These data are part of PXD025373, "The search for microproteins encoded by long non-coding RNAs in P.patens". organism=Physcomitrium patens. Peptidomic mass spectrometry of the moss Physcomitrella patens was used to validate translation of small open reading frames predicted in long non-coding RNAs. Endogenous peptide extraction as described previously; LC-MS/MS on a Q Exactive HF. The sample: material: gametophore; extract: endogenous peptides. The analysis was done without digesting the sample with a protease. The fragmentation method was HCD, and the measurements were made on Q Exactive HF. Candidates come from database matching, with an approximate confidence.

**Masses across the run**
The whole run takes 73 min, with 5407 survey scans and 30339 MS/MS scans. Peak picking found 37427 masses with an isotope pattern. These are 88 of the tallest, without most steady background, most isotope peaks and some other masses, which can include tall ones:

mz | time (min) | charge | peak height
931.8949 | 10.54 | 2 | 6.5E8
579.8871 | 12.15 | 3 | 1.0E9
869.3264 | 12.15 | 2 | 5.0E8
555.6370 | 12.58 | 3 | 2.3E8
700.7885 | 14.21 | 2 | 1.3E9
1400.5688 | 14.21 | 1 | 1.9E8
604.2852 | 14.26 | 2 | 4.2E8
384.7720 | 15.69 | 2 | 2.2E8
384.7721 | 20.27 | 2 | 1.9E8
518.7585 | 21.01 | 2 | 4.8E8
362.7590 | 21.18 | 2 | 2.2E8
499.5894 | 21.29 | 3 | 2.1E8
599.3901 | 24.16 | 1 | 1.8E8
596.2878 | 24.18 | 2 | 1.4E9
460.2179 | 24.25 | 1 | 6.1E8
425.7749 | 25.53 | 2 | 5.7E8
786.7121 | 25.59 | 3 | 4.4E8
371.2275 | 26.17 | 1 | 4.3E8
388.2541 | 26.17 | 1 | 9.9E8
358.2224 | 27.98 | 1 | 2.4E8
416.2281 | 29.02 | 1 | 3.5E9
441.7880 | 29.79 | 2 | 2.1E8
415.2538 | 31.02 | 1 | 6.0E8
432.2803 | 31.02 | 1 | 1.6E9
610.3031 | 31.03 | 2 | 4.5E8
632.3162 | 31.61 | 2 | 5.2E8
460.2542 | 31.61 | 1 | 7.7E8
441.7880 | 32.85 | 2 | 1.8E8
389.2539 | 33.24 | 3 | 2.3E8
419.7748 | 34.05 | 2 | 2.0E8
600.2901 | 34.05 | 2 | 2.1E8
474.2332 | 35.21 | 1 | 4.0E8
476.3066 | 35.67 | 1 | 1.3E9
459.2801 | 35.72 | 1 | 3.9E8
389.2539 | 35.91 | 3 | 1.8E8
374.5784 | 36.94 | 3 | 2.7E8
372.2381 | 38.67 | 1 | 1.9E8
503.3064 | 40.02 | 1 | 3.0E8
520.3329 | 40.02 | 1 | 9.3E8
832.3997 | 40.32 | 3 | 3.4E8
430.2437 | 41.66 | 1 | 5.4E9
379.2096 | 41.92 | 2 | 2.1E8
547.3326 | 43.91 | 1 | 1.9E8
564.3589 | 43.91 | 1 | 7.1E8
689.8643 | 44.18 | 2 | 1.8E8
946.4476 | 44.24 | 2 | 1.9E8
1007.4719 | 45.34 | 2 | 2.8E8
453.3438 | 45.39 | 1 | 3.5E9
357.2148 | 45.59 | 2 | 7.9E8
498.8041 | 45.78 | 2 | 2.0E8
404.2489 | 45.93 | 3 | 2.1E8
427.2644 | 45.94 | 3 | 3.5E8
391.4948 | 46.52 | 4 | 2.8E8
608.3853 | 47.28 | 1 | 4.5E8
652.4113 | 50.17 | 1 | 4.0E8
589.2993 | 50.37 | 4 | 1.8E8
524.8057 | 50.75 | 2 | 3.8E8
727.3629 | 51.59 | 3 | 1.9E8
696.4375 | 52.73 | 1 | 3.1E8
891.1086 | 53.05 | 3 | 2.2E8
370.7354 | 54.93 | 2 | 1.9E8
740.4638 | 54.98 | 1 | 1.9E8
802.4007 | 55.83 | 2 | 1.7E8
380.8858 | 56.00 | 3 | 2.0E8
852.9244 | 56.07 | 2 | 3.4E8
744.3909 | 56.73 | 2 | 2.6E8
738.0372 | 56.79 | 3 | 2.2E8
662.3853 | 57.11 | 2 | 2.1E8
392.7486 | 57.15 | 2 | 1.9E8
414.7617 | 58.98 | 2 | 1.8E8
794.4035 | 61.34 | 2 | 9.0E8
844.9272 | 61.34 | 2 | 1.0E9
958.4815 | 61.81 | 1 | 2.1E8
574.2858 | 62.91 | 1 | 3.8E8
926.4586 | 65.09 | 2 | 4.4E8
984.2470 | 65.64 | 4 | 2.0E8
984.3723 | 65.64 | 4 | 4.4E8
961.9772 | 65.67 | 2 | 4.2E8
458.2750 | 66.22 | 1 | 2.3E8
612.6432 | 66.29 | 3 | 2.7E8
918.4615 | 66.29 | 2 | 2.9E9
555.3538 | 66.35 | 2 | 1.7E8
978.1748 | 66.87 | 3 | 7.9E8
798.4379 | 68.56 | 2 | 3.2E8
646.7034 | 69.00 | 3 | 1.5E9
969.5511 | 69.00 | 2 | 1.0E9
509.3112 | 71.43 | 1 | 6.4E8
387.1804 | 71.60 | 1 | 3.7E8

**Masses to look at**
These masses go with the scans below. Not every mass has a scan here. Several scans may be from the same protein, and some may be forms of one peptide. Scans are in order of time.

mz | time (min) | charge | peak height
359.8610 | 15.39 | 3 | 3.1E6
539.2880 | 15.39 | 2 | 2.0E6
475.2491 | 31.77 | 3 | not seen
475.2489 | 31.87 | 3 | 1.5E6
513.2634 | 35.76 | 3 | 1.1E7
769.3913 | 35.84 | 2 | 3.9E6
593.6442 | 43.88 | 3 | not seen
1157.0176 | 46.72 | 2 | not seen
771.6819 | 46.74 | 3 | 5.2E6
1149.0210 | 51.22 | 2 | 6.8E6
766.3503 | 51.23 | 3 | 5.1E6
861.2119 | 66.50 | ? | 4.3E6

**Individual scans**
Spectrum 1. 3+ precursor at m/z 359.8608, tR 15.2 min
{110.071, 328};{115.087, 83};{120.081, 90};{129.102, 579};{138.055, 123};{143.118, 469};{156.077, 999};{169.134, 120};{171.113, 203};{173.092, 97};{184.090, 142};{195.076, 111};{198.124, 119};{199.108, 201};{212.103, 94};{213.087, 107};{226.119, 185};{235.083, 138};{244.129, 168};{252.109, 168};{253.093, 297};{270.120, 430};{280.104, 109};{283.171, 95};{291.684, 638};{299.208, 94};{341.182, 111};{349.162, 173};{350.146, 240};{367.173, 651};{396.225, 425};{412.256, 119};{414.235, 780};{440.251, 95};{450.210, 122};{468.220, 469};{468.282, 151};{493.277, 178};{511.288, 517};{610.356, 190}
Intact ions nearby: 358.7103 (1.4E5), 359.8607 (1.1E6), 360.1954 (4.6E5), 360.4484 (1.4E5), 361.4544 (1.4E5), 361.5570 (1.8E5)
Fragment ions:
- y1 +H, 156.077
- y2 +N, 270.120
- y3 +P, 367.173
- y3²⁺, 184.090
- y4 +T, 468.220
- b2 +GL, 171.113
- b3 +K, 299.208
- b4 +D, 414.235
- b5 +P, 511.288
- b6 +V, 610.356
- y2-H2O, 252.109
- y2-NH3, 253.093
- y3-H2O, 349.162
- y3-NH3, 350.146
- y4-H2O, 450.210
- b4-H2O, 396.225
- b4-NH3²⁺, 199.108
- b5-H2O, 493.277
- a2, 143.118
- int. PN, 212.103
- int. DP, 213.087
- int. KD, 244.129
- int. KDP, 341.182
- int. KDPV, 440.251
- Imm-H, 110.071
Best match: GLKDPVTPNH - almost certain, 99%
Source protein: Uncharacterized protein (LOC112289949, A9SU24)

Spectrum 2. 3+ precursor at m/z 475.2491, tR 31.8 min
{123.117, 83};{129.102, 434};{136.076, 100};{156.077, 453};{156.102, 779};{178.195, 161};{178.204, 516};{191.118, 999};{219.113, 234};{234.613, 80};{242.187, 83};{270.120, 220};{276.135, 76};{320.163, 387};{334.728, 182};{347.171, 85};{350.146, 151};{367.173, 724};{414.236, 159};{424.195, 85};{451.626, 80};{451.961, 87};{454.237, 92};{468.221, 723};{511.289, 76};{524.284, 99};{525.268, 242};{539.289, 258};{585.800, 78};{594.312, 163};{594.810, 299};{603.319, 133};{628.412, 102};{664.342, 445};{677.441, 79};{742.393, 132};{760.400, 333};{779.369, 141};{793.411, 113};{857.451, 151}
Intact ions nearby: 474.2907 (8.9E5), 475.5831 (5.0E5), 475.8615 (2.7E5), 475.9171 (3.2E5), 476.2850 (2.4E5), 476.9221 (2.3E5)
Relative to scan 1, this peptide measures about 346.16 Da heavier. Recurring here: scan 1's y1, y2, y3 and y4. Moved by the same mass: that scan's b4 to 760.400 (b7 here), b5 to 857.451 (b8 here).
Fragment ions:
- y1 +H, 156.077
- y2 +N, 270.120
- y3 +P, 367.173
- y4 +T, 468.221
- y4²⁺, 234.613
- y6 +PV, 664.342
- y7 +D, 779.369
- y8²⁺ +K, 454.237
- y10²⁺ +GL, 539.289
- y11²⁺ +Q, 603.319
- b2 +AF, 219.113
- b3 +Q, 347.171
- b7, 760.400
- b8 +P, 857.451
- y3-NH3, 350.146
- y11-H2O²⁺, 594.312
- y11-NH3²⁺, 594.810
- b7-H2O, 742.393
- a2, 191.118
- int. LK, 242.187
- int. FQ, 276.135
- int. GLKD, 414.236
Best match: AFQGLKDPVTPNH - almost certain, 99%
Source protein: Uncharacterized protein (LOC112289949, A9SU24)

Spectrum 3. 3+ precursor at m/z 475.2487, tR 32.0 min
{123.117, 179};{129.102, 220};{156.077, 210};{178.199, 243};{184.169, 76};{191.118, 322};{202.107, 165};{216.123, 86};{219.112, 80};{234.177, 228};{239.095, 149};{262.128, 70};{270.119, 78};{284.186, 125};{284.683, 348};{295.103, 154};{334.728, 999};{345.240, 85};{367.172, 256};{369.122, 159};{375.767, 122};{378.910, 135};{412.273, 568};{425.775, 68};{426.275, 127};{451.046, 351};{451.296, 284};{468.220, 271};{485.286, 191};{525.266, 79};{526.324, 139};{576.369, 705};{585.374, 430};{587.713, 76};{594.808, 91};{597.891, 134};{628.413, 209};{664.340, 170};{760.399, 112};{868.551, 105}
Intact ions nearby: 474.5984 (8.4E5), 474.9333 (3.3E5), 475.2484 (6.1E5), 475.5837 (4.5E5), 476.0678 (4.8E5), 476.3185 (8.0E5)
The same precursor as scan 2 and at about the same time. The peaks in common include that scan's b2, b7, y1, y2, y3, y4 and y6.
Fragment ions:
- y1 +H, 156.077
- y2 +N, 270.119
- y3 +P, 367.172
- y4 +T, 468.220
- y6 +PV, 664.340
- b2 +AF, 219.112
- b7, 760.399
- y11-NH3²⁺, 594.808
- a2, 191.118
Best match: AFQGLKDPVTPNH - almost certain, 99%
Source protein: Uncharacterized protein (LOC112289949, A9SU24)

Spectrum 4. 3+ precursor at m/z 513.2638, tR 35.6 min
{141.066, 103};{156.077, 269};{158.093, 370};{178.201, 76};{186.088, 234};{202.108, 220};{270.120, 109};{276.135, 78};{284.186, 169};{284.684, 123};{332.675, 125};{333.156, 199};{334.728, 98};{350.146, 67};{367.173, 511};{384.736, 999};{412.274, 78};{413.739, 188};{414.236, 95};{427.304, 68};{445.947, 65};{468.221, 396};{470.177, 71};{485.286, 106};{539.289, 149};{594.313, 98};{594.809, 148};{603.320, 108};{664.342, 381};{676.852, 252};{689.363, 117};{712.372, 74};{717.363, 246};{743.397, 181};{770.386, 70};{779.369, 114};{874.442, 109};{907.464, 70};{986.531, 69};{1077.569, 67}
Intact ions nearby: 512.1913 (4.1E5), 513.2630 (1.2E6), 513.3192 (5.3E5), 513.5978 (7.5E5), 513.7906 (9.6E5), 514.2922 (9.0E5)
Relative to scan 2, this peptide measures about 114.04 Da heavier. Recurring here: scan 2's y1, y2, y3, y4, y6, y7, y10²⁺ and y11²⁺. Moved by the same mass: that scan's b2 to 333.156 (b3 here), b7 to 874.442 (b8 here).
Fragment ions:
- y1 +H, 156.077
- y2 +N, 270.120
- y3 +P, 367.173
- y4 +T, 468.221
- y6 +PV, 664.342
- y6²⁺, 332.675
- y7 +D, 779.369
- y8 +K, 907.464
- y10 +GL, 1077.569
- y10²⁺, 539.289
- y11²⁺ +Q, 603.320
- y12²⁺ +F, 676.852
- y13²⁺ +A, 712.372
- b2 +NA, 186.088
- b3 +F, 333.156
- b8, 874.442
- y3-NH3, 350.146
- y11-H2O²⁺, 594.313
- y11-NH3²⁺, 594.809
- a2, 158.093
- int. FQ, 276.135
- int. GLKD, 414.236
Best match: NAFQGLKDPVTPNH - almost certain, 99%
Source protein: Uncharacterized protein (LOC112289949, A9SU24)

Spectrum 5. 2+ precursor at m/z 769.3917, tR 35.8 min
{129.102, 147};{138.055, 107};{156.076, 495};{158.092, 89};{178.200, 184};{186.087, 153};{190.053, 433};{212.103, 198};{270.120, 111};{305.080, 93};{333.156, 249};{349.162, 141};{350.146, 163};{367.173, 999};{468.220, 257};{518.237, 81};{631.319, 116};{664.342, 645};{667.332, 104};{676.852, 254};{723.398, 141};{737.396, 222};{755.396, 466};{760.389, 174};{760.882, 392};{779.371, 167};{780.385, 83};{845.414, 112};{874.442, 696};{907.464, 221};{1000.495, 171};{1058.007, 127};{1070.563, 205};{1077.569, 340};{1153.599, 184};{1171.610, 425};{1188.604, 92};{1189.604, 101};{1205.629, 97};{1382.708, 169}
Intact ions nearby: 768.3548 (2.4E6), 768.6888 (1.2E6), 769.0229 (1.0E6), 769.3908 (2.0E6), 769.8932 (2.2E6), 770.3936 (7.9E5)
Same neutral mass as scan 4, in a different charge state and at about the same time. Shared peaks include that scan's y2, y3, y4, y6, y7, y8, y10 and y12²⁺.
Fragment ions:
- y1 +H, 156.076
- y2 +N, 270.120
- y3 +P, 367.173
- y4 +T, 468.220
- y6 +PV, 664.342
- y7 +D, 779.371
- y8 +K, 907.464
- y10 +GL, 1077.569
- y11 +Q, 1205.629
- y12²⁺ +F, 676.852
- b2 +NA, 186.087
- b3 +F, 333.156
- b5 +QG, 518.237
- b6 +L, 631.319
- b8 +KD, 874.442
- b10 +PV, 1070.563
- b11 +T, 1171.610
- b13 +PN, 1382.708
- y3-H2O, 349.162
- y3-NH3, 350.146
- y11-NH3, 1188.604
- b11-H2O, 1153.599
- a2, 158.092
- p-H2O²⁺, 760.389
- p-NH3²⁺, 760.882
- int. PN, 212.103
- y11-NH3 isotope, 1189.604
Best match: NAFQGLKDPVTPNH - almost certain, 99%
Source protein: Uncharacterized protein (LOC112289949, A9SU24)

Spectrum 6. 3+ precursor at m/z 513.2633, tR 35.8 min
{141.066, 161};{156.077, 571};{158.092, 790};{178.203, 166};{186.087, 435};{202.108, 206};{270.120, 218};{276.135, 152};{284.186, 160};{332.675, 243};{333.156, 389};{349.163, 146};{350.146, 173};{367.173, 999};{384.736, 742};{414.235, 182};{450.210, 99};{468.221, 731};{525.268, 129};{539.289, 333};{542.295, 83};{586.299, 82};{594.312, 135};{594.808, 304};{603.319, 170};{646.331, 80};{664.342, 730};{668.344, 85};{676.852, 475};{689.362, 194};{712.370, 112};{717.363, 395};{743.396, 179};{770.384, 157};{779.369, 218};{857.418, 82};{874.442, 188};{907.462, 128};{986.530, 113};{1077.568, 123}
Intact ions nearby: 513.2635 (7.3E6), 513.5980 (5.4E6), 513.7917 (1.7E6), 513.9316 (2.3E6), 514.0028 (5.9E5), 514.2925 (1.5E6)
The same neutral mass as scan 5, at another charge and at about the same time. Shared peaks include scan 5's y2, y3, y4, y6, y7, y8, y10 and y12²⁺.
Fragment ions:
- y1 +H, 156.077
- y2 +N, 270.120
- y3 +P, 367.173
- y4 +T, 468.221
- y6 +PV, 664.342
- y6²⁺, 332.675
- y7 +D, 779.369
- y8 +K, 907.462
- y10 +GL, 1077.568
- y10²⁺, 539.289
- y11²⁺ +Q, 603.319
- y12²⁺ +F, 676.852
- y13²⁺ +A, 712.370
- b2 +NA, 186.087
- b3 +F, 333.156
- b8, 874.442
- y3-H2O, 349.163
- y3-NH3, 350.146
- y4-H2O, 450.210
- y6-H2O, 646.331
- y11-H2O²⁺, 594.312
- y11-NH3²⁺, 594.808
- y12-NH3²⁺, 668.344
- b8-NH3, 857.418
- a2, 158.092
- int. FQ, 276.135
- int. GLKD, 414.235
Best match: NAFQGLKDPVTPNH - almost certain, 99%
Source protein: Uncharacterized protein (LOC112289949, A9SU24)

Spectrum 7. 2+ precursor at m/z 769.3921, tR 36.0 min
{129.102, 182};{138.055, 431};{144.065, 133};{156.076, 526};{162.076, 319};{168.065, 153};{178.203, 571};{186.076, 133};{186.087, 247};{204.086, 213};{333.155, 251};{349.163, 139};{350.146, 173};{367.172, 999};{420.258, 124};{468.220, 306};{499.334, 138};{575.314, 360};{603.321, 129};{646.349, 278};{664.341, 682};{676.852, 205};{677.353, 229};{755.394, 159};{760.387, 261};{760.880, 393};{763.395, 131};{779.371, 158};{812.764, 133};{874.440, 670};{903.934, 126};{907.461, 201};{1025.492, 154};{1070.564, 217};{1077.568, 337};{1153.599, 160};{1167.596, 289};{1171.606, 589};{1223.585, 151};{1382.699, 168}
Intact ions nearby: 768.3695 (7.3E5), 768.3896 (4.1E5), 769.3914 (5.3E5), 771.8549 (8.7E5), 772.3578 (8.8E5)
Same neutral mass as scan 4, at another charge and at about the same time. Shared peaks include scan 4's y3, y4, y6, y7, y8, y10, y11²⁺ and y12²⁺.
Fragment ions:
- y1 +H, 156.076
- y3 +PN, 367.172
- y4 +T, 468.220
- y6 +PV, 664.341
- y7 +D, 779.371
- y8 +K, 907.461
- y10 +GL, 1077.568
- y11²⁺ +Q, 603.321
- y12²⁺ +F, 676.852
- b2 +NA, 186.087
- b3 +F, 333.155
- b8, 874.440
- b10 +PV, 1070.564
- b11 +T, 1171.606
- b13 +PN, 1382.699
- y3-H2O, 349.163
- y3-NH3, 350.146
- b11-H2O, 1153.599
- p-H2O²⁺, 760.387
- p-NH3²⁺, 760.880
- y12²⁺ isotope, 677.353
Best match: NAFQGLKDPVTPNH - almost certain, 99%
Source protein: Uncharacterized protein (LOC112289949, A9SU24)

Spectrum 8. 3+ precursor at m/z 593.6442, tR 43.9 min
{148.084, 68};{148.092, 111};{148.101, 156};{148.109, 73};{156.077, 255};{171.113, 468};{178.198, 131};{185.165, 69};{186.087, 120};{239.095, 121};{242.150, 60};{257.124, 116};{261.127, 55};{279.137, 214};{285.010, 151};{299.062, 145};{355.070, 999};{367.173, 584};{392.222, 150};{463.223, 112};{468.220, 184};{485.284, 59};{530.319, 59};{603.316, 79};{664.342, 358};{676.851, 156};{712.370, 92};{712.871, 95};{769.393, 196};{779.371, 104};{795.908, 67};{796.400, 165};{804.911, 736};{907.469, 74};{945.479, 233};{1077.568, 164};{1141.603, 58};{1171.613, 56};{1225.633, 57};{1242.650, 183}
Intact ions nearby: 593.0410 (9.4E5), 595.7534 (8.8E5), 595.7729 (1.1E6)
Relative to scan 7, this peptide measures about 241.14 Da heavier. The peaks in common include that scan's y3, y4, y6, y7, y8, y10, y11²⁺ and y12²⁺.
Fragment ions:
- y1 +H, 156.077
- y3 +PN, 367.173
- y4 +T, 468.220
- y6 +PV, 664.342
- y7 +D, 779.371
- y8 +K, 907.469
- y10 +GL, 1077.568
- y11²⁺ +Q, 603.316
- y12²⁺ +F, 676.851
- y13²⁺ +A, 712.370
- y14²⁺ +N, 769.393
- y15²⁺ +A, 804.911
- b2 +AV, 171.113
- b3 +A, 242.150
- y15-H2O²⁺, 795.908
- y15-NH3²⁺, 796.400
- int. AN, 186.087
- int. ANA, 257.124
- y13²⁺ isotope, 712.871
Best match: AVANAFQGLKDPVTPNH - almost certain, 99%
Source protein: Uncharacterized protein (LOC112289949, A9SU24)

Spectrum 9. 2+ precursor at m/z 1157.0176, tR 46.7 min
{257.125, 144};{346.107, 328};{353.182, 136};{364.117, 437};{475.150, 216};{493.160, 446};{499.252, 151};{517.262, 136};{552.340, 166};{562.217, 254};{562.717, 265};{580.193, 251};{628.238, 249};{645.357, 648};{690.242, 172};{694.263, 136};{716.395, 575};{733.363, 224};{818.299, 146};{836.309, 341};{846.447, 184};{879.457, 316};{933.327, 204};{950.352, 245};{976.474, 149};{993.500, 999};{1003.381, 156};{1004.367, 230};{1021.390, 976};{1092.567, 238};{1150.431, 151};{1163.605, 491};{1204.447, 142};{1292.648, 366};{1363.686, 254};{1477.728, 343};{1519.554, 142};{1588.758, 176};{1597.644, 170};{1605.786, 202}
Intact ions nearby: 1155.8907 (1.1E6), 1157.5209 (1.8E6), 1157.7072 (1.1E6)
Fragment ions:
- y4, 517.262
- y5 +K, 645.357
- y6 +A, 716.395
- y7 +Y, 879.457
- y8 +N, 993.500
- y9 +V, 1092.567
- y10 +A, 1163.605
- y11 +E, 1292.648
- y12 +A, 1363.686
- y13 +N, 1477.728
- y14 +Q, 1605.786
- b3 +(+42.01)-SSM(+15.99), 364.117
- b4 +E, 493.160
- b5 +S, 580.193
- b7 +QQ, 836.309
- b8 +N, 950.352
- b9 +A, 1021.390
- b10 +E, 1150.431
- b14, 1597.644
- y4-H2O, 499.252
- y8-NH3, 976.474
- y14-NH3, 1588.758
- b3-H2O, 346.107
- b4-H2O, 475.150
- b6-H2O, 690.242
- b7-H2O, 818.299
- b8-NH3, 933.327
- b9-H2O, 1003.381
- b9-NH3, 1004.367
- b11-NH3, 1204.447
- int. QQ, 257.125
Best match: (+42.01)-SSM(+15.99)ESQQNAEAVNYAKQQLE - almost certain, 99%
Source protein: Uncharacterized protein (LOC112291213, A0A2K1JGM8)

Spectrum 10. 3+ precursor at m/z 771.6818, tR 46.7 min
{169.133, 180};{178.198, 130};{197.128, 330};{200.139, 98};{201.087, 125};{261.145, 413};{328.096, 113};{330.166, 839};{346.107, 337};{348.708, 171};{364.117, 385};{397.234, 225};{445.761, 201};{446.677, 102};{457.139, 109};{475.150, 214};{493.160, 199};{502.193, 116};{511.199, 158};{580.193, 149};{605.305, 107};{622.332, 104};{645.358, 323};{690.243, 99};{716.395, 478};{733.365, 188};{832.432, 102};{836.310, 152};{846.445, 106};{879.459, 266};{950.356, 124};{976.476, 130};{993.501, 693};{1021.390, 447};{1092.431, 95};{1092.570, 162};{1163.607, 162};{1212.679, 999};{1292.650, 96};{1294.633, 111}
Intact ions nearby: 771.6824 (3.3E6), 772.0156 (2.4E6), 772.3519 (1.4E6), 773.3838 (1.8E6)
Same neutral mass as scan 9, at another charge and at about the same time. Shared peaks include that scan's b9, y5, y6, y7, y8, y9, y10 and y11.
Fragment ions:
- y2 +LE, 261.145
- y5 +KQQ, 645.358
- y6 +A, 716.395
- y7 +Y, 879.459
- y8 +N, 993.501
- y9 +V, 1092.570
- y10 +A, 1163.607
- y11 +E, 1292.650
- b3 +(+42.01)-SSM(+15.99), 364.117
- b4 +E, 493.160
- b5 +S, 580.193
- b7 +QQ, 836.310
- b8 +N, 950.356
- b9 +A, 1021.390
- y8-NH3, 976.476
- b3-H2O, 346.107
- b4-H2O, 475.150
- b6-H2O, 690.243
- int. AK, 200.139
- int. AE, 201.087
Best match: (+42.01)-SSM(+15.99)ESQQNAEAVNYAKQQLE - almost certain, 99%
Source protein: Uncharacterized protein (LOC112291213, A0A2K1JGM8)

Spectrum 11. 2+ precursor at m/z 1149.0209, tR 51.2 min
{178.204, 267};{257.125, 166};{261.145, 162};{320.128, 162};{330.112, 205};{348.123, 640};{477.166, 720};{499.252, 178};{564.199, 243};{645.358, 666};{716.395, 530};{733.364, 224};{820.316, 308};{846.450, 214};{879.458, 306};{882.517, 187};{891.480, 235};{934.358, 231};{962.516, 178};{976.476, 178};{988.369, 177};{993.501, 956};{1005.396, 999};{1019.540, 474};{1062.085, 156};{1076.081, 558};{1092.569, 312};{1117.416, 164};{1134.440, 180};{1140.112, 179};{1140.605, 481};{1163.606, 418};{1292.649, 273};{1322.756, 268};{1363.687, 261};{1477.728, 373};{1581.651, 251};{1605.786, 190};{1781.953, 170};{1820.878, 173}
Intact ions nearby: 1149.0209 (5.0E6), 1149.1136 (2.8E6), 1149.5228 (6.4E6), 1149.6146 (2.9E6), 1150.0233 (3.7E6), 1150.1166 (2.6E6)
Relative to scan 9, the neutral mass is about 15.99 Da lighter. Shared peaks include that scan's y7, y8, y9, y10, y11, y12, y13 and y14. Shifted by that mass: scan 9's b3 to 348.123, b4 to 477.166, b5 to 564.199, b7 to 820.316, b8 to 934.358.
Fragment ions:
- y2 +LE, 261.145
- y5 +KQQ, 645.358
- y6 +A, 716.395
- y7 +Y, 879.458
- y8 +N, 993.501
- y9 +V, 1092.569
- y10 +A, 1163.606
- y11 +E, 1292.649
- y12 +A, 1363.687
- y13 +N, 1477.728
- y14 +Q, 1605.786
- y16 +SQ, 1820.878
- b3 +(+42.01)-SSM, 348.123
- b4 +E, 477.166
- b5 +S, 564.199
- b7 +QQ, 820.316
- b8 +N, 934.358
- b9 +A, 1005.396
- b10 +E, 1134.440
- b14, 1581.651
- y4-H2O, 499.252
- y8-NH3, 976.476
- b3-H2O, 330.112
- b9-NH3, 988.369
- b10-NH3, 1117.416
- a3, 320.128
- int. QQ, 257.125
Best match: (+42.01)-SSMESQQNAEAVNYAKQQLE - almost certain, 99%
Source protein: Uncharacterized protein (LOC112291213, A0A2K1JGM8)

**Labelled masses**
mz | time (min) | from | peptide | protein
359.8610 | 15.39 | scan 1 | GLKDPVTPNH | Uncharacterized protein (A9SU24)
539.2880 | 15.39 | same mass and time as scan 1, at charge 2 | GLKDPVTPNH | Uncharacterized protein (A9SU24)
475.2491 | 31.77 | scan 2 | AFQGLKDPVTPNH | Uncharacterized protein (A9SU24)
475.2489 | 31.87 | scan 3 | AFQGLKDPVTPNH | Uncharacterized protein (A9SU24)
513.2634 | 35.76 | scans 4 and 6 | NAFQGLKDPVTPNH | Uncharacterized protein (A9SU24)
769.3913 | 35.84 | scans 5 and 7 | NAFQGLKDPVTPNH | Uncharacterized protein (A9SU24)
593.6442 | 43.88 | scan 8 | AVANAFQGLKDPVTPNH | Uncharacterized protein (A9SU24)
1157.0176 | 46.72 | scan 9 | (+42.01)-SSM(+15.99)ESQQNAEAVNYAKQQLE | Uncharacterized protein (A0A2K1JGM8)
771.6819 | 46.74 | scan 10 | (+42.01)-SSM(+15.99)ESQQNAEAVNYAKQQLE | Uncharacterized protein (A0A2K1JGM8)
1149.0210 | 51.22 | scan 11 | (+42.01)-SSMESQQNAEAVNYAKQQLE | Uncharacterized protein (A0A2K1JGM8)
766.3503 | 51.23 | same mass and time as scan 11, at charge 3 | (+42.01)-SSMESQQNAEAVNYAKQQLE | Uncharacterized protein (A0A2K1JGM8)
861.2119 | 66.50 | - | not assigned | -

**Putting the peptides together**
- Scans 1, 2, 3, 4, 5, 6, 7 and 8: 4 peptides of Uncharacterized protein (LOC112289949, A9SU24). These scans cover residues 192-208 of its 208 residues.